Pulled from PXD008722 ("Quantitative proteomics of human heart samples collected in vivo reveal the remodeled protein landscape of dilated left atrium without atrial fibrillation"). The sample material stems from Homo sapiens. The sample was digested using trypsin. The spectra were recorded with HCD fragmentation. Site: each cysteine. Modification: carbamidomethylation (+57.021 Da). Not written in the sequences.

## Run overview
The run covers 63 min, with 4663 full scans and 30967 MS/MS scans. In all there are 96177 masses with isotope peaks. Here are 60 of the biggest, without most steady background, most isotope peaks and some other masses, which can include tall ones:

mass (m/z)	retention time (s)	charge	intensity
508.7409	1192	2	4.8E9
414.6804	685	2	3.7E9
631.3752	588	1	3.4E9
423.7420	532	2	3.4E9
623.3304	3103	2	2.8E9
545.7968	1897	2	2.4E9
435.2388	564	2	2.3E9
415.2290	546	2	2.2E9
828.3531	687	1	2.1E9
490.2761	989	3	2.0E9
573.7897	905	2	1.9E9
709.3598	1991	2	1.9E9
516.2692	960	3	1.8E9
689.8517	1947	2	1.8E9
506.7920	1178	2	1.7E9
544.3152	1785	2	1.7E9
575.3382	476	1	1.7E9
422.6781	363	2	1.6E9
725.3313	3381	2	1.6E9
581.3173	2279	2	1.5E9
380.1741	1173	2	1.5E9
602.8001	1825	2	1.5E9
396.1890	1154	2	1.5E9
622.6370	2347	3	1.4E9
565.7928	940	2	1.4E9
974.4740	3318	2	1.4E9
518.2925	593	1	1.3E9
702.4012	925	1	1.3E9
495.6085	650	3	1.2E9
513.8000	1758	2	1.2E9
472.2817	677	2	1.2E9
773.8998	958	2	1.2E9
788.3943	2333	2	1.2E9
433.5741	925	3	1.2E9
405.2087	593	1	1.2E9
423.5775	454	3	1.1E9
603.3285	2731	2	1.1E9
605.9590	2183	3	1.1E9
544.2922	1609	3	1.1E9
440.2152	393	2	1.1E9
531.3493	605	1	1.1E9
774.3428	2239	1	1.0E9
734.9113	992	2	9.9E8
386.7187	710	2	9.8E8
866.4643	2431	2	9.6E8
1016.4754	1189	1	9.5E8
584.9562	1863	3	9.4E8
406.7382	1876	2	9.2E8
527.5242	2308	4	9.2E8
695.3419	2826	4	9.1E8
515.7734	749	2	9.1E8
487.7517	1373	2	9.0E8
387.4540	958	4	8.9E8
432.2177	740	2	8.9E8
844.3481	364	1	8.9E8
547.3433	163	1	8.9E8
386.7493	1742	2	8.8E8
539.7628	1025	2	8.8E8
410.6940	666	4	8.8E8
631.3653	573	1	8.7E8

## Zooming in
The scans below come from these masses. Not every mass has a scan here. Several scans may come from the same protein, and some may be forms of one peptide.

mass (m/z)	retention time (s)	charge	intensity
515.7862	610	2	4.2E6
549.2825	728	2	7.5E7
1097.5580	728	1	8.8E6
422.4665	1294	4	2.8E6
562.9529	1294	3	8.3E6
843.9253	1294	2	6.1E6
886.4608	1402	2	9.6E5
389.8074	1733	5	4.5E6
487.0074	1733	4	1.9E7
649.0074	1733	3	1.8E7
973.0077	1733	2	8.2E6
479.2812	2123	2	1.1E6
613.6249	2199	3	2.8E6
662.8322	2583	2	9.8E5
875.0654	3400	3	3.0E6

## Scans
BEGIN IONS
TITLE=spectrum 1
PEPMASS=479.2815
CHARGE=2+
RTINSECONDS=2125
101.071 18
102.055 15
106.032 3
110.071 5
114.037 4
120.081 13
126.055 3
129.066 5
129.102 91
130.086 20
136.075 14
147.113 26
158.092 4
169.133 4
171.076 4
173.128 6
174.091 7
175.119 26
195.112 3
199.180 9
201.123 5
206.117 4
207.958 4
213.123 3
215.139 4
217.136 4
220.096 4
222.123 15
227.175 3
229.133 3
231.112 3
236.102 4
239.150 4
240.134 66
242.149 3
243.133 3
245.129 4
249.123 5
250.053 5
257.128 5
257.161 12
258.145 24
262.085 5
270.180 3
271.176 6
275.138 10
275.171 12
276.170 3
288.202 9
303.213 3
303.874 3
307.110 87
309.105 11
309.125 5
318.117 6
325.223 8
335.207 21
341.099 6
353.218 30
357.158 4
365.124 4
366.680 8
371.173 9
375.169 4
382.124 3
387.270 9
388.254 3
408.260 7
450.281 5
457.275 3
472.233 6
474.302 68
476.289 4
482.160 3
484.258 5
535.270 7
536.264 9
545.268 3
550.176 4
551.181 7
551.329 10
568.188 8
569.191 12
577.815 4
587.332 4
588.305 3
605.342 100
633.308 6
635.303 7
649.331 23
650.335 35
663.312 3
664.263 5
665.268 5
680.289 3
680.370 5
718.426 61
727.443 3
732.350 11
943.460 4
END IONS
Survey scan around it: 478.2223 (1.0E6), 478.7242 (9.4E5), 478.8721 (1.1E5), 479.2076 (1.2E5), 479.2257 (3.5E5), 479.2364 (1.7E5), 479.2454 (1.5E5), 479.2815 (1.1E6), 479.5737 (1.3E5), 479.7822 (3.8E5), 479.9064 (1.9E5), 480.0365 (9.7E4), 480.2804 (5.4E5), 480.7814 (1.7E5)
Proposed sequence: [Gln->pyro-Glu]-QKIMSVIR
Estimated confidence: high
Runners-up: none found
From: Sarcoplasmic/endoplasmic reticulum calcium ATPase 2 (ATP2A2, P16615)
Fragment ions:
- y1, 175.12
- y2, 288.20
- y3, 387.27
- y4, 474.30
- y5, 605.34
- y6, 718.43
- b2, 240.13
- b3, 353.22
- b4, 484.26
- y1-NH3, 158.09
- y2-NH3, 271.18
- y4-NH3, 457.28
- y5-H2O, 587.33
- b2-H2O, 222.12
- b3-H2O, 335.21
- a3, 325.22
- imm. Q, 101.07

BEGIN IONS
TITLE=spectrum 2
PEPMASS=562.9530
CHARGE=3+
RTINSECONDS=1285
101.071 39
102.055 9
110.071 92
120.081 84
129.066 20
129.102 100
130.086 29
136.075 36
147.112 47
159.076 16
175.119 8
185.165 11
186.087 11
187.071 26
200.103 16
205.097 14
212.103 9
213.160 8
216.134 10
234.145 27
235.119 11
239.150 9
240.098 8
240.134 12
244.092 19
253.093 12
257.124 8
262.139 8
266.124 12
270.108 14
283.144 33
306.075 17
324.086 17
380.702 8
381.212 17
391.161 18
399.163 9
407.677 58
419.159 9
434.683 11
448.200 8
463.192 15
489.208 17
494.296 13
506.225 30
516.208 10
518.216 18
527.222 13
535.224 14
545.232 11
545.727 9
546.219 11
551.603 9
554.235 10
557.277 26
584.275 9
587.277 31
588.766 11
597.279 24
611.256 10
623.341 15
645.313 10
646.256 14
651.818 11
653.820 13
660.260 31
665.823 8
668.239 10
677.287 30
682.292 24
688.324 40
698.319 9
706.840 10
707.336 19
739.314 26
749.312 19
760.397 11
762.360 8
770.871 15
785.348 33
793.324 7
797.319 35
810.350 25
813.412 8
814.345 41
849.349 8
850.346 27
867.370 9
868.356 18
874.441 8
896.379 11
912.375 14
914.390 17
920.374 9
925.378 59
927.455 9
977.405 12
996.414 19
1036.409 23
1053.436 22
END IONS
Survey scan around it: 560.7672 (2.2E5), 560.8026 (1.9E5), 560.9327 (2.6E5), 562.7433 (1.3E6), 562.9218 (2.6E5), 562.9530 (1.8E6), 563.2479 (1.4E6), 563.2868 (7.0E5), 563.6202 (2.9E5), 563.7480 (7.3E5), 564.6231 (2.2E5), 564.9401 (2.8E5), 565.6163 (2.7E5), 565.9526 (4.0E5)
Proposed sequence: KQQGLEENHELFSK
Estimated confidence: high
Runners-up: none found
From: a variant or close relative of Gamma-adducin (ADD3, Q9UEY8)
Fragment ions:
- y1, 147.11
- y2, 234.15
- y3, 381.21
- y4, 494.30
- y5, 623.34
- y6, 760.40
- y6++, 380.70
- y7, 874.44
- y11++, 651.82
- b7, 813.41
- b8, 927.46
- b10++, 597.28
- b11++, 653.82
- b13++, 770.87
- y1-H2O, 129.10
- y1-NH3, 130.09
- y2-H2O, 216.13
- y12-H2O++, 706.84
- y12-NH3++, 707.34
- b2-H2O, 239.15
- b2-NH3, 240.13
- b2-H2O++, 120.08
- b10-NH3++, 588.77
- b11-NH3++, 645.31
- b13-NH3++, 762.36
- p-NH3+++, 557.28
- imm. Q, 101.07
- imm. E, 102.06
- imm. H, 110.07
Likely co-fragmented peptide: FYHDWNDK/2 at m/z 562.74, with y2 262.14, b3 448.20, y5 677.29, y6 814.35, y7 977.41

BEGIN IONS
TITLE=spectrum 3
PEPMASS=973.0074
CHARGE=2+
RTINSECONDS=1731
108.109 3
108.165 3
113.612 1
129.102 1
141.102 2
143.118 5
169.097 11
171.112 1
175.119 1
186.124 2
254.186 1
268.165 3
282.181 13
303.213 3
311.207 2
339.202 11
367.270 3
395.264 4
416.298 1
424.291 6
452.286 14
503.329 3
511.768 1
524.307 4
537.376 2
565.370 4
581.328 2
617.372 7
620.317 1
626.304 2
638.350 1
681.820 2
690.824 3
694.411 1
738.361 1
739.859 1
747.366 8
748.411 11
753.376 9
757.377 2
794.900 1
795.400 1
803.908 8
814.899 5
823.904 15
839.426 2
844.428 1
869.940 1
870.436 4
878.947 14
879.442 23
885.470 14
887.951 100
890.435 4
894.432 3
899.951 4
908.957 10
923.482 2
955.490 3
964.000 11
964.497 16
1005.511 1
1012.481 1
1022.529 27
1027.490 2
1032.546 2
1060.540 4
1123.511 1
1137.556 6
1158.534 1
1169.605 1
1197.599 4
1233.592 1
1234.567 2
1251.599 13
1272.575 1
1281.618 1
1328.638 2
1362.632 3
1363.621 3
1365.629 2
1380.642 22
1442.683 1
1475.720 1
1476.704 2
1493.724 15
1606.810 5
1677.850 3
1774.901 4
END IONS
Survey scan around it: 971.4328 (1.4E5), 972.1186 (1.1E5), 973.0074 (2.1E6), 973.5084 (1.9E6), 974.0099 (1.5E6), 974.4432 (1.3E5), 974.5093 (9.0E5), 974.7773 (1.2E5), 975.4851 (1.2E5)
Proposed sequence: GIPALIENDHHMNSIRK
Estimated confidence: high
Runners-up: none found
From: Glycogen debranching enzyme (AGL, P35573)
Fragment ions:
- y2, 303.21
- y3, 416.30
- y4, 503.33
- y5, 617.37
- y6, 748.41
- y7, 885.47
- y8, 1022.53
- y8++, 511.77
- y9, 1137.56
- y10, 1251.60
- y10++, 626.30
- y11, 1380.64
- y11++, 690.82
- y12, 1493.72
- y12++, 747.37
- y13, 1606.81
- y13++, 803.91
- y14, 1677.85
- y14++, 839.43
- y15, 1774.90
- y15++, 887.95
- b2, 171.11
- b3, 268.17
- b4, 339.20
- b5, 452.29
- b6, 565.37
- b7, 694.41
- b9, 923.48
- b10, 1060.54
- b11, 1197.60
- b12, 1328.64
- b13, 1442.68
- b16++, 899.95
- y1-H2O, 129.10
- y8-NH3, 1005.51
- y10-H2O, 1233.59
- y10-NH3, 1234.57
- y11-H2O, 1362.63
- y11-NH3, 1363.62
- y11-H2O++, 681.82
- y12-H2O, 1475.72
- y12-NH3, 1476.70
- y12-H2O++, 738.36
- y13-H2O++, 794.90
- y13-NH3++, 795.40
- y15-H2O++, 878.95
- y15-NH3++, 879.44
- a2, 143.12
- a4, 311.21
- a5, 424.29
- a6, 537.38
- a10, 1032.55
- a11, 1169.61
- p-H2O++, 964.00
- p-NH3++, 964.50
- int PA-CO, 141.10
- int PA, 169.10
- int IPA, 282.18
- int IPAL, 395.26
- int PALIE, 524.31
- int PALIEN, 638.35

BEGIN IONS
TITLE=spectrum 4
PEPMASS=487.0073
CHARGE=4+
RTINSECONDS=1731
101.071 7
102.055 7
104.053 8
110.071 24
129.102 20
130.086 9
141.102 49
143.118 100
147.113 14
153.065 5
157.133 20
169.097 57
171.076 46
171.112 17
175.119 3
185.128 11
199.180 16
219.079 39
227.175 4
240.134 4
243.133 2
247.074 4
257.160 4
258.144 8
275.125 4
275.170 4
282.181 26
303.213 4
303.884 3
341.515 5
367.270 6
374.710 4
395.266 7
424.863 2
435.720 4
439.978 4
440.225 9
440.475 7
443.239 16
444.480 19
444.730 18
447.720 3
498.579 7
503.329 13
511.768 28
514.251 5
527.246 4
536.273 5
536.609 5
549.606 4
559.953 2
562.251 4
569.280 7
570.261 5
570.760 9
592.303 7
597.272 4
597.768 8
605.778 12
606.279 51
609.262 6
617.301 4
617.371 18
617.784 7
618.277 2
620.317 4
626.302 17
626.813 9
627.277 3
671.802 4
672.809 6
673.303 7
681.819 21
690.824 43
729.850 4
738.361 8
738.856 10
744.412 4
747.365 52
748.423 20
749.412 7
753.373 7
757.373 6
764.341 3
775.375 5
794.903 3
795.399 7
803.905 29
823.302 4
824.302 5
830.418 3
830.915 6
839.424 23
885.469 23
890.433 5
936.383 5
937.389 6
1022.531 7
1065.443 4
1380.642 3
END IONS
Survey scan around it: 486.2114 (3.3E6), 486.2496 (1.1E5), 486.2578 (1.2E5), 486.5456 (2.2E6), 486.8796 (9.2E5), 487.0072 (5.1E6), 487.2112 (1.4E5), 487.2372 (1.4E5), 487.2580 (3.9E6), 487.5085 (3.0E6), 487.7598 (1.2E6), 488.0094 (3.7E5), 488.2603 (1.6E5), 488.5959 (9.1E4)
Same neutral mass as scan 3, at another charge and at about the same time. Recurring here: scan 3's y8, y8++, y10++, y11, y11++, y12++, y13++ and y14++.
Proposed sequence: GIPALIENDHHMNSIRK
Estimated confidence: high
Runners-up: none found
From: Glycogen debranching enzyme (AGL, P35573)
Fragment ions:
- y1, 147.11
- y2, 303.21
- y4, 503.33
- y5, 617.37
- y6++, 374.71
- y7, 885.47
- y7++, 443.24
- y8, 1022.53
- y8++, 511.77
- y8+++, 341.52
- y9++, 569.28
- y10++, 626.30
- y11, 1380.64
- y11++, 690.82
- y12++, 747.37
- y12+++, 498.58
- y13++, 803.91
- y13+++, 536.27
- y14++, 839.42
- y14+++, 559.95
- y15+++, 592.30
- y15++++, 444.48
- b2, 171.11
- y1-H2O, 129.10
- y1-NH3, 130.09
- y10-H2O++, 617.30
- y10-NH3++, 617.78
- y11-H2O++, 681.82
- y12-H2O++, 738.36
- y12-NH3++, 738.86
- y13-H2O++, 794.90
- y13-NH3++, 795.40
- y14-H2O++, 830.42
- y14-NH3++, 830.92
- a2, 143.12
- int PA-CO, 141.10
- int AL-CO, 157.13
- int PA, 169.10
- int AL, 185.13
- int LI-CO, 199.18
- int LI, 227.18
- int IE, 243.13
- int HH, 275.13
- int IPA, 282.18
- int IPAL, 395.27
- imm. E, 102.06
- imm. M, 104.05
- imm. H, 110.07
- y15++++ 13C, 444.73
- y13+++ 13C, 536.61

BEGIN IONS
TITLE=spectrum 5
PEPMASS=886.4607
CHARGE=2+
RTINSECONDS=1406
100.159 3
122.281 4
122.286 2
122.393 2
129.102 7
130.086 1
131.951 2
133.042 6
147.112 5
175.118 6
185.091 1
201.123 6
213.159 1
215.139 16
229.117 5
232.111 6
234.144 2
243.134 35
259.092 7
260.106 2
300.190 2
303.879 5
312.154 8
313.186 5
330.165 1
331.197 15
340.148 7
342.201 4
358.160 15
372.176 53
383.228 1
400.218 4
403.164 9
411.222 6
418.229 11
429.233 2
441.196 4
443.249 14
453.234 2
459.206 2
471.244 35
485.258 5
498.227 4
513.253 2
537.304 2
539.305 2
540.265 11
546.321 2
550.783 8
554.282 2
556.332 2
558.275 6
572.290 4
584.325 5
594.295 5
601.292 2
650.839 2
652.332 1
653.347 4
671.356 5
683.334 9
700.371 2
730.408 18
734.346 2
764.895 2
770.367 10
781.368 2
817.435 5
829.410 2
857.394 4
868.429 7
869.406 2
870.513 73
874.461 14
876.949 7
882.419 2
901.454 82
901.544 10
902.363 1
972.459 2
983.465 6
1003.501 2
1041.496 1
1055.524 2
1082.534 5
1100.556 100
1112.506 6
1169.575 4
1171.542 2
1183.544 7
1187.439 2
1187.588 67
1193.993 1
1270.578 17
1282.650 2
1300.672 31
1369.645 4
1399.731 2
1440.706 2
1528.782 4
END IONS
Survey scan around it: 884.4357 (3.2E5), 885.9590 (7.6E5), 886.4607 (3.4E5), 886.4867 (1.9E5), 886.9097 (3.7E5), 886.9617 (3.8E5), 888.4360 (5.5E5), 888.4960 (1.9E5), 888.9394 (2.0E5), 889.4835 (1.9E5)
Proposed sequence: IEEVLSPEGSPSKSPSK as its M+1 isotope
Estimated confidence: high
Runners-up: none found
From: Gamma-adducin (ADD3, Q9UEY8)
Fragment ions:
- y1, 147.11
- y2, 234.14
- y3, 331.20
- y4, 418.23
- y5, 546.32
- y7, 730.41
- y8, 817.44
- y9, 874.46
- y10, 1003.50
- y11, 1100.56
- y11++, 550.78
- y12, 1187.59
- y12++, 594.30
- y13, 1300.67
- y13++, 650.84
- y14, 1399.73
- y14++, 700.37
- y15, 1528.78
- y15++, 764.90
- y16++, 829.41
- b2, 243.13
- b3, 372.18
- b4, 471.24
- b5, 584.33
- b6, 671.36
- b14, 1440.71
- y1-H2O, 129.10
- y1-NH3, 130.09
- y3-H2O, 313.19
- y4-H2O, 400.22
- y11-H2O, 1082.53
- y12-H2O, 1169.58
- y13-H2O, 1282.65
- b4-H2O, 453.23
- b6-H2O, 653.35
- a2, 215.14
- a4, 443.25
- a5, 556.33
- p-H2O++, 876.95
- int SP, 185.09
- int LS, 201.12
- int VL, 213.16
- int EV, 229.12
- int EE, 259.09
- int VLS, 300.19
- int EEV-H2O, 340.15
- int EVL, 342.20
- int EEV, 358.16
- int EVLS, 429.23

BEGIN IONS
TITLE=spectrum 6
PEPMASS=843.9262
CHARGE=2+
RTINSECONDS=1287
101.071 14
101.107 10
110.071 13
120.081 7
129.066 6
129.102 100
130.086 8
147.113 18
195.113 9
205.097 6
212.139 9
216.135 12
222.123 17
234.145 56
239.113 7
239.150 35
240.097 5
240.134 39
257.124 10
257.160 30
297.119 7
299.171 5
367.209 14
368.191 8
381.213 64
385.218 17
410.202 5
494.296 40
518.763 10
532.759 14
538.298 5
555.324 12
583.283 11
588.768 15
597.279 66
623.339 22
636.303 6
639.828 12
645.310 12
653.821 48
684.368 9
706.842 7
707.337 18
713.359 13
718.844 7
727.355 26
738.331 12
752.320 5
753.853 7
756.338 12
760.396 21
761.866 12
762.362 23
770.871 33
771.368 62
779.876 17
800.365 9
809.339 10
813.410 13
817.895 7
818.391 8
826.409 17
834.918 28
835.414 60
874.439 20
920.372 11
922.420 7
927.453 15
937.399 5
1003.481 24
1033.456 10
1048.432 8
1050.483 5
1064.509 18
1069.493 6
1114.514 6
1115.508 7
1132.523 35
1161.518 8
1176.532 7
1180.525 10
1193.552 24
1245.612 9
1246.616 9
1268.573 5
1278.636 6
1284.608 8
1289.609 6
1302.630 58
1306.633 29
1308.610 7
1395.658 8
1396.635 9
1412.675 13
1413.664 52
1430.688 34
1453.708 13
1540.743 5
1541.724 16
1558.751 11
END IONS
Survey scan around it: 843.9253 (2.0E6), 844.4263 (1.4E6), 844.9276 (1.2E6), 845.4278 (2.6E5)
The same neutral mass as scan 2, at another charge and at about the same time. Shared peaks include that scan's b13++, y1, y2, y3, y4, y5, y6 and y7.
Proposed sequence: KQQGLEENHELFSK
Estimated confidence: high
Runners-up: none found
From: a variant or close relative of Gamma-adducin (ADD3, Q9UEY8)
Fragment ions:
- y1, 147.11
- y2, 234.15
- y3, 381.21
- y4, 494.30
- y5, 623.34
- y6, 760.40
- y7, 874.44
- y8, 1003.48
- y9, 1132.52
- y10, 1245.61
- y11, 1302.63
- y12, 1430.69
- y13, 1558.75
- y13++, 779.88
- b2, 257.16
- b3, 385.22
- b5, 555.32
- b6, 684.37
- b7, 813.41
- b8, 927.45
- b9, 1064.51
- b9++, 532.76
- b10, 1193.55
- b10++, 597.28
- b11, 1306.63
- b11++, 653.82
- b12, 1453.71
- b12++, 727.36
- b13, 1540.74
- b13++, 770.87
- y1-H2O, 129.10
- y1-NH3, 130.09
- y2-H2O, 216.14
- y9-H2O, 1114.51
- y9-NH3, 1115.51
- y11-H2O, 1284.61
- y12-H2O, 1412.68
- y12-NH3, 1413.66
- y12-H2O++, 706.84
- y12-NH3++, 707.34
- y13-NH3, 1541.72
- y13-NH3++, 771.37
- b2-H2O, 239.15
- b2-NH3, 240.13
- b3-H2O, 367.21
- b3-NH3, 368.19
- b5-NH3, 538.30
- b10-NH3, 1176.53
- b10-NH3++, 588.77
- b11-NH3, 1289.61
- b11-NH3++, 645.31
- b12-NH3++, 718.84
- b13-H2O++, 761.87
- b13-NH3++, 762.36
- a1, 101.11
- a11, 1278.64
- p-H2O++, 834.92
- p-NH3++, 835.41
- int QQ, 257.12
- int QGL, 299.17
- imm. Q, 101.07
- imm. H, 110.07
- imm. F, 120.08
- y10 13C, 1246.62

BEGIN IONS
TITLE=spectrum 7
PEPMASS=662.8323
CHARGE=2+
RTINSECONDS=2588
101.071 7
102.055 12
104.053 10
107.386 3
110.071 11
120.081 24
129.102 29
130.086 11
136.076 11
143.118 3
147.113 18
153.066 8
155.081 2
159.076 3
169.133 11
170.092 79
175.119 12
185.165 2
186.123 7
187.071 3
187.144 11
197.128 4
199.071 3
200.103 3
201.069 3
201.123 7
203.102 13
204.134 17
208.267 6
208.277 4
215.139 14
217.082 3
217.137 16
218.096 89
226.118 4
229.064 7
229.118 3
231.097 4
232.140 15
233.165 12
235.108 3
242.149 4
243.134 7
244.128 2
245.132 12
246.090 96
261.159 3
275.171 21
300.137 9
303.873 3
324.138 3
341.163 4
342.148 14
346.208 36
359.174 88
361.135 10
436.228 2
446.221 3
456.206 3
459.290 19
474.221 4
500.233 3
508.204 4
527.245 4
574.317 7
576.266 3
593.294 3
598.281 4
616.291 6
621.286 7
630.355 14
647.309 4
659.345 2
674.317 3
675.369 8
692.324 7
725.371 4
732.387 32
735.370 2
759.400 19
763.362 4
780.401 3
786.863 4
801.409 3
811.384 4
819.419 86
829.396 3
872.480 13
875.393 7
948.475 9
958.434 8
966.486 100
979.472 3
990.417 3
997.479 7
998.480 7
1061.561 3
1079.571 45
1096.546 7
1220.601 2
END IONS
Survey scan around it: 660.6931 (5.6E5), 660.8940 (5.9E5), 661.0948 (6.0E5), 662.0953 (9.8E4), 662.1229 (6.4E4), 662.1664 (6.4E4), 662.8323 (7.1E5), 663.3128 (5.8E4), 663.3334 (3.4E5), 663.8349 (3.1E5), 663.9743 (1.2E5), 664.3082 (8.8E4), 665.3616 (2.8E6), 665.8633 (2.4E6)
Proposed sequence: NMLFSGTN[Deamidated]IAAGK
Estimated confidence: high
Runners-up: none found
From: Sarcoplasmic/endoplasmic reticulum calcium ATPase 2 (ATP2A2, P16615) (or a close relative)
Fragment ions:
- y1, 147.11
- y2, 204.13
- y3, 275.17
- y4, 346.21
- y5, 459.29
- y6, 574.32
- y7, 675.37
- y8, 732.39
- y9, 819.42
- y10, 966.49
- y11, 1079.57
- b2, 246.09
- b3, 359.17
- y1-H2O, 129.10
- y1-NH3, 130.09
- y2-H2O, 186.12
- y9-H2O, 801.41
- y10-H2O, 948.48
- y11-H2O, 1061.56
- b2-NH3, 229.06
- b3-H2O, 341.16
- b3-NH3, 342.15
- a2, 218.10
- int GT, 159.08
- int TN[Deamidated]-H2O, 199.07
- int AAG, 200.10
- int N[Deamidated]I-CO, 201.12
- int TN[Deamidated], 217.08
- int ML-CO, 217.14
- int N[Deamidated]I, 229.12
- int LF-CO, 233.17
- int FS, 235.11
- int ML, 245.13
- int LF, 261.16
- int SGTN[Deamidated], 361.14
- imm. M, 104.05
- imm. F, 120.08

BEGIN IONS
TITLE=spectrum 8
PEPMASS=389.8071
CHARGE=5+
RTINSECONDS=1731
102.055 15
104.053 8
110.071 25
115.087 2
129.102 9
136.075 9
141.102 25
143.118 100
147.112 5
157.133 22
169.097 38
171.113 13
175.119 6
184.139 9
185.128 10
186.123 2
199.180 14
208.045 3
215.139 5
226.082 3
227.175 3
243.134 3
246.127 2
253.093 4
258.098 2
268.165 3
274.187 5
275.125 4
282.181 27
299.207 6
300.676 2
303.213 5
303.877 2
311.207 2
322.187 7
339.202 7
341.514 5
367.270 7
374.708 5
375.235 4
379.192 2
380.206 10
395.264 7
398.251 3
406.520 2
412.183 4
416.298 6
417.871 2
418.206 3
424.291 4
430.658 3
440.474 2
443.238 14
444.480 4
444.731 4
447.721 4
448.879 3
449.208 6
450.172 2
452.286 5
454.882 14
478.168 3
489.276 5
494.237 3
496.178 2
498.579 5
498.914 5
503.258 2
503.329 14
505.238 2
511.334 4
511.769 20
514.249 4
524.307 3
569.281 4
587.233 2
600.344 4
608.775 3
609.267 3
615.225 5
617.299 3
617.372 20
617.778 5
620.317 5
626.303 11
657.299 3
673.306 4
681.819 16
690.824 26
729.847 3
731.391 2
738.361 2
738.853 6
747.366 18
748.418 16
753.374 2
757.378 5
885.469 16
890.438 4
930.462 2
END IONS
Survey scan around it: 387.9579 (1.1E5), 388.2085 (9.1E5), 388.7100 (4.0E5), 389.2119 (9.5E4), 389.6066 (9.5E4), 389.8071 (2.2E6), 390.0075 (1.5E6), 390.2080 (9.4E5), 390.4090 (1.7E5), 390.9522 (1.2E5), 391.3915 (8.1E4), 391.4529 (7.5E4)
Same neutral mass as scan 4, at another charge and at about the same time. Recurring here: scan 4's y7++, y8++, y8+++, y9++, y10++, y11++, y12++ and y12+++.
Proposed sequence: GIPALIENDHHMNSIRK
Estimated confidence: high
Runners-up: none found
From: Glycogen debranching enzyme (AGL, P35573)
Fragment ions:
- y1, 147.11
- y2, 303.21
- y3, 416.30
- y4, 503.33
- y5, 617.37
- y6, 748.42
- y6++, 374.71
- y7, 885.47
- y7++, 443.24
- y8++, 511.77
- y8+++, 341.51
- y9++, 569.28
- y10++, 626.30
- y10+++, 417.87
- y11++, 690.82
- y12++, 747.37
- y12+++, 498.58
- b2, 171.11
- b3, 268.17
- b4, 339.20
- b5, 452.29
- y1-H2O, 129.10
- y5-NH3, 600.34
- y5-NH3++, 300.68
- y6-NH3, 731.39
- y8-NH3++, 503.26
- y10-H2O++, 617.30
- y11-H2O++, 681.82
- y12-H2O++, 738.36
- y12-NH3++, 738.85
- a2, 143.12
- a4, 311.21
- a5, 424.29
- int PA-CO, 141.10
- int AL-CO, 157.13
- int PA, 169.10
- int AL, 185.13
- int LI-CO, 199.18
- int IE-CO, 215.14
- int LI, 227.18
- int IE, 243.13
- int DH, 253.09
- int HH, 275.13
- int IPA, 282.18
- int IPAL, 395.26
- int ENDH, 496.18
- int PALIE, 524.31
- imm. E, 102.06
- imm. M, 104.05
- imm. H, 110.07
- y10+++ 13C, 418.21
- y12+++ 13C, 498.91

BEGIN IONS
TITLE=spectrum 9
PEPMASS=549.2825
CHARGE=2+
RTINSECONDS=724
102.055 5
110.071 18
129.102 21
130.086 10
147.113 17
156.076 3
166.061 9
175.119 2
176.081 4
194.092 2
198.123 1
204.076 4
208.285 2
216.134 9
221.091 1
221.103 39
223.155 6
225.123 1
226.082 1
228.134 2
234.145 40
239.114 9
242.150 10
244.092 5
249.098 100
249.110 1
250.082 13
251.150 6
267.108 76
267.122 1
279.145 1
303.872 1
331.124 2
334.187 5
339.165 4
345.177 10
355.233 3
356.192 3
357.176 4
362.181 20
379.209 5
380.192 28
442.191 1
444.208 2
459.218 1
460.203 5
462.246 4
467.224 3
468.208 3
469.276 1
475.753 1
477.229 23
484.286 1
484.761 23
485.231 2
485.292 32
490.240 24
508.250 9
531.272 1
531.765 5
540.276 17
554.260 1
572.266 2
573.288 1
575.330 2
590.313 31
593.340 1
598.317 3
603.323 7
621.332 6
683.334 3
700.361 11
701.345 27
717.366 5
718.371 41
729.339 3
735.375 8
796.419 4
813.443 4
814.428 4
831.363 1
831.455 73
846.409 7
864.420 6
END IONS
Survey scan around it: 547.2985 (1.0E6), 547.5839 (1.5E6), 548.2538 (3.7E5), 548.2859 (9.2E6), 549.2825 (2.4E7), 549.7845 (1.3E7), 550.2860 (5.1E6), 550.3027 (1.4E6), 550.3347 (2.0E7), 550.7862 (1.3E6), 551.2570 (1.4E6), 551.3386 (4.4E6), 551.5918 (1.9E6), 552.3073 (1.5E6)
Proposed sequence: EHIQLNESK
Estimated confidence: high
Runners-up: none found
From: Glycogen debranching enzyme (AGL, P35573)
Fragment ions:
- y1, 147.11
- y2, 234.15
- y4, 477.23
- y5, 590.31
- y6, 718.37
- y7, 831.46
- y8++, 484.76
- b2, 267.11
- b3, 380.19
- b4, 508.25
- b5, 621.33
- b6, 735.38
- b7, 864.42
- y1-H2O, 129.10
- y1-NH3, 130.09
- y2-H2O, 216.13
- y3-H2O, 345.18
- y4-H2O, 459.22
- y4-NH3, 460.20
- y5-NH3, 573.29
- y6-H2O, 700.36
- y6-NH3, 701.35
- y7-H2O, 813.44
- y7-NH3, 814.43
- y8-H2O++, 475.75
- b2-H2O, 249.10
- b3-H2O, 362.18
- b4-H2O, 490.24
- b5-H2O, 603.32
- b6-H2O, 717.37
- b7-H2O, 846.41
- b8-H2O++, 467.22
- a1, 102.06
- a2, 239.11
- a5, 593.34
- p-H2O++, 540.28
- int HI-CO, 223.16
- int NE-H2O, 226.08
- int LN, 228.13
- int IQ, 242.15
- int NE, 244.09
- int HI, 251.15
- int NES, 331.12
- int LNE-H2O, 339.17
- int IQL, 355.23
- int QLN, 356.19
- int LNE, 357.18
- int HIQ, 379.21
- int LNES, 444.21
- int IQLN, 469.28
- int QLNE, 485.23
- imm. H, 110.07

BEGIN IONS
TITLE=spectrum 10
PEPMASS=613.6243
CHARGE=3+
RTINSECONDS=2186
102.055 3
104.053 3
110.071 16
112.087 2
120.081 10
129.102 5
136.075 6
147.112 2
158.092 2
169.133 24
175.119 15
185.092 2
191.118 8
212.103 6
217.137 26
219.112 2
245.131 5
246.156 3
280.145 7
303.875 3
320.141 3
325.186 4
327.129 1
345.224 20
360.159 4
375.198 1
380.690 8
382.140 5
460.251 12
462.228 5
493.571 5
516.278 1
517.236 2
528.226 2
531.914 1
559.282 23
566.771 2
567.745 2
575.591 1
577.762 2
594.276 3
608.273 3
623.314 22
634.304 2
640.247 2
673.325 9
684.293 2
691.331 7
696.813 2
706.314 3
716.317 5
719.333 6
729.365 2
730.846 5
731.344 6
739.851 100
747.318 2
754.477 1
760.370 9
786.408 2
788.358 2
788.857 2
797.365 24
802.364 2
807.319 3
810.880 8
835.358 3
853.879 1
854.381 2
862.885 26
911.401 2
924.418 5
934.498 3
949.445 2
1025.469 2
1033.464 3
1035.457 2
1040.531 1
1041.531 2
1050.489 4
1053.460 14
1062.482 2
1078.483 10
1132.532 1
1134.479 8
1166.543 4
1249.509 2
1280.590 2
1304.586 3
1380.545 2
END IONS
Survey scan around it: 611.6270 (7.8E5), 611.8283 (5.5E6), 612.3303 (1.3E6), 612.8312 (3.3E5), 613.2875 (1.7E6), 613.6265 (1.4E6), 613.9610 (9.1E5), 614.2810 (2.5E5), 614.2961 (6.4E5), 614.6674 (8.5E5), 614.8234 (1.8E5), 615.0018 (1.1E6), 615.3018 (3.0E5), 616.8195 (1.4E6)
Proposed sequence: AFTGREFDELNPSAQ[Deamidated]R
Estimated confidence: high
Runners-up: none found
From: Sarcoplasmic/endoplasmic reticulum calcium ATPase 2 (ATP2A2, P16615)
Fragment ions:
- y1, 175.12
- y3, 375.20
- y4, 462.23
- y5, 559.28
- y5++, 280.15
- y6, 673.33
- y7, 786.41
- y14++, 810.88
- b2, 219.11
- b8, 924.42
- b9, 1053.46
- b10, 1166.54
- b11, 1280.59
- y1-NH3, 158.09
- y14-NH3++, 802.36
- b9-H2O, 1035.46
- a2, 191.12
- a9, 1025.47
- int LNP, 325.19
- imm. E, 102.06
- imm. R-NH3, 112.09
- imm. F, 120.08

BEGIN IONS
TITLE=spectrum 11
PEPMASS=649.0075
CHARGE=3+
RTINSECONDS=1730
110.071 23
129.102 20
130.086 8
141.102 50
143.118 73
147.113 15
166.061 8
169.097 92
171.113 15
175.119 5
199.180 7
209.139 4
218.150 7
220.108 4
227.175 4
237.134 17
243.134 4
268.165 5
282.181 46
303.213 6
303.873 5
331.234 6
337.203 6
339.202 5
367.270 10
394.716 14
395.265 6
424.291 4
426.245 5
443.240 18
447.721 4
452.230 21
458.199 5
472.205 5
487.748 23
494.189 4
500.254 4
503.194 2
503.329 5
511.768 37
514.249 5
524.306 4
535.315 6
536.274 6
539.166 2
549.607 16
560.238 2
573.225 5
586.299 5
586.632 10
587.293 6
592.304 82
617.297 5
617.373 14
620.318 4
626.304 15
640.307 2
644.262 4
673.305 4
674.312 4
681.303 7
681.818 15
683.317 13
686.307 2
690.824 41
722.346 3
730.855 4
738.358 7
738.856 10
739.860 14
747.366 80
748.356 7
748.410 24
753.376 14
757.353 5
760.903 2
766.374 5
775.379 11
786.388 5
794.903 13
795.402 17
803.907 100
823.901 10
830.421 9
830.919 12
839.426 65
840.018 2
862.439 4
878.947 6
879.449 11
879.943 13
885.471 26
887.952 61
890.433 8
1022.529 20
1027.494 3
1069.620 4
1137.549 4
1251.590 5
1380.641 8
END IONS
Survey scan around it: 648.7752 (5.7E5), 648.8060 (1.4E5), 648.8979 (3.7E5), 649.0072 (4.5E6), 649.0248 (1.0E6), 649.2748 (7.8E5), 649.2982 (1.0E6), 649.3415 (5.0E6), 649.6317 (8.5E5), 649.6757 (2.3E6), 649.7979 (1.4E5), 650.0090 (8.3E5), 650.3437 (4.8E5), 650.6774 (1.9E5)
The same neutral mass as scan 3, in a different charge state and at about the same time. Shared peaks include that scan's y10, y10++, y11, y11++, y12++, y13++, y14++ and y15++.
Proposed sequence: GIPALIENDHHMNSIRK
Estimated confidence: high
Runners-up: none found
From: Glycogen debranching enzyme (AGL, P35573)
Fragment ions:
- y1, 147.11
- y2, 303.21
- y4, 503.33
- y5, 617.37
- y6, 748.41
- y7, 885.47
- y7++, 443.24
- y8, 1022.53
- y8++, 511.77
- y9, 1137.55
- y10, 1251.59
- y10++, 626.30
- y11, 1380.64
- y11++, 690.82
- y12++, 747.37
- y13++, 803.91
- y14++, 839.43
- y15++, 887.95
- y15+++, 592.30
- b2, 171.11
- b3, 268.17
- b4, 339.20
- y1-H2O, 129.10
- y1-NH3, 130.09
- y10-H2O++, 617.30
- y11-H2O++, 681.82
- y12-H2O++, 738.36
- y12-NH3++, 738.86
- y13-H2O++, 794.90
- y13-NH3++, 795.40
- y14-H2O++, 830.42
- y14-NH3++, 830.92
- y15-H2O++, 878.95
- a2, 143.12
- int PA-CO, 141.10
- int PA, 169.10
- int LI-CO, 199.18
- int LI, 227.18
- int IE, 243.13
- int IPA, 282.18
- int IPAL, 395.27
- int IEND, 472.21
- int PALIE, 524.31
- imm. H, 110.07
- y15-H2O++ 13C, 879.45
- y15-H2O++ 13C2, 879.94

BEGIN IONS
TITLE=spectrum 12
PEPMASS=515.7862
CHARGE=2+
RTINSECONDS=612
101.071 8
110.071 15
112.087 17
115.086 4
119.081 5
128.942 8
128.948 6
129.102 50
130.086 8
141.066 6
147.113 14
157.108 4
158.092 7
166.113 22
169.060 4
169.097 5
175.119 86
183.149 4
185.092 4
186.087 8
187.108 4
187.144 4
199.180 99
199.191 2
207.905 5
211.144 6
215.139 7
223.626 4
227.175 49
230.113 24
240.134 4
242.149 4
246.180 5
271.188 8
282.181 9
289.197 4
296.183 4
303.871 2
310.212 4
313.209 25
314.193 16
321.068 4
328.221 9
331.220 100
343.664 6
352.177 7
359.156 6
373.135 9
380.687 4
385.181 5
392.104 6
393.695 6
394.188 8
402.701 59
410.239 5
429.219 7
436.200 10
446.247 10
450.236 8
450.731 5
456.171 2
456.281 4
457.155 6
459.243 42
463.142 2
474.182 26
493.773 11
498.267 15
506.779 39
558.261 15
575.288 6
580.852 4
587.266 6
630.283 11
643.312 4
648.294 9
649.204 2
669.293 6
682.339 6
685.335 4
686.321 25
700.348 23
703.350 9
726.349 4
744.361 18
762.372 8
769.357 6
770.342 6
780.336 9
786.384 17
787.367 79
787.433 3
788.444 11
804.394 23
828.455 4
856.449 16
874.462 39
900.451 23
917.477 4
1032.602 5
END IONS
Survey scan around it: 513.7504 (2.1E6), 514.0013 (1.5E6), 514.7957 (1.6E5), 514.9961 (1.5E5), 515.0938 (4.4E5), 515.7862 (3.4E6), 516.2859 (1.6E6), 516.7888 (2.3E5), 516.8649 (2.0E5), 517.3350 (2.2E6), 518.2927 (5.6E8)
Proposed sequence: LLTQEN[Deamidated]RR
Estimated confidence: high
Runners-up: none found
From: Glycogen debranching enzyme (AGL, P35573)
Fragment ions:
- y1, 175.12
- y2, 331.22
- y3, 446.25
- y4, 575.29
- y5, 703.35
- y5++, 352.18
- y6, 804.39
- y6++, 402.70
- y7, 917.48
- y7++, 459.24
- b2, 227.18
- b3, 328.22
- b4, 456.28
- b6, 700.35
- b7, 856.45
- y1-H2O, 157.11
- y1-NH3, 158.09
- y2-H2O, 313.21
- y2-NH3, 314.19
- y3-NH3, 429.22
- y4-NH3, 558.26
- y5-H2O, 685.34
- y5-NH3, 686.32
- y5-NH3++, 343.66
- y6-H2O, 786.38
- y6-NH3, 787.37
- y6-H2O++, 393.70
- y6-NH3++, 394.19
- y7-NH3, 900.45
- y7-H2O++, 450.24
- y7-NH3++, 450.73
- b3-H2O, 310.21
- b6-H2O, 682.34
- a2, 199.18
- a7, 828.46
- p-H2O++, 506.78
- int LT-CO, 187.14
- int LT, 215.14
- int TQ, 230.11
- int TQE, 359.16
- int QEN[Deamidated], 373.14
- int TQEN[Deamidated], 474.18
- imm. Q, 101.07
- imm. R-NH3, 112.09

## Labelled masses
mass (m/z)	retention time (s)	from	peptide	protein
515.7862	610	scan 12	LLTQEN[Deamidated]RR	AGL
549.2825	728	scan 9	EHIQLNESK	AGL
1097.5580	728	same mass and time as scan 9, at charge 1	EHIQLNESK	AGL
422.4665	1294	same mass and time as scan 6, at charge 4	KQQGLEENHELFSK	a variant or close relative of ADD3
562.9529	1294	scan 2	KQQGLEENHELFSK	a variant or close relative of ADD3
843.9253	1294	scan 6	KQQGLEENHELFSK	a variant or close relative of ADD3
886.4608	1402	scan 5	IEEVLSPEGSPSKSPSK as its M+1 isotope	ADD3
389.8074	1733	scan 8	GIPALIENDHHMNSIRK	AGL
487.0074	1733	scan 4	GIPALIENDHHMNSIRK	AGL
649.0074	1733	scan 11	GIPALIENDHHMNSIRK	AGL
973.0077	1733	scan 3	GIPALIENDHHMNSIRK	AGL
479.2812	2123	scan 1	[Gln->pyro-Glu]-QKIMSVIR	ATP2A2
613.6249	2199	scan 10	AFTGREFDELNPSAQ[Deamidated]R	ATP2A2
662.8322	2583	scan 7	NMLFSGTN[Deamidated]IAAGK	ATP2A2 (or a close relative)
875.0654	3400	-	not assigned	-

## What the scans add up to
- Scans 1, 7 and 10: 3 peptides of Sarcoplasmic/endoplasmic reticulum calcium ATPase 2 (ATP2A2, P16615). These scans cover residues 206-218, 542-549 and 651-666 of its 1042 residues. 1 of the peptides could also come from a close relative.
- Scans 2, 5 and 6: 2 peptides of Gamma-adducin (ADD3, Q9UEY8) or of its close relatives.
- Scans 3, 4, 8, 9, 11 and 12: 3 peptides of Glycogen debranching enzyme (AGL, P35573). These scans cover residues 270-286, 316-323 and 808-816 of its 1532 residues.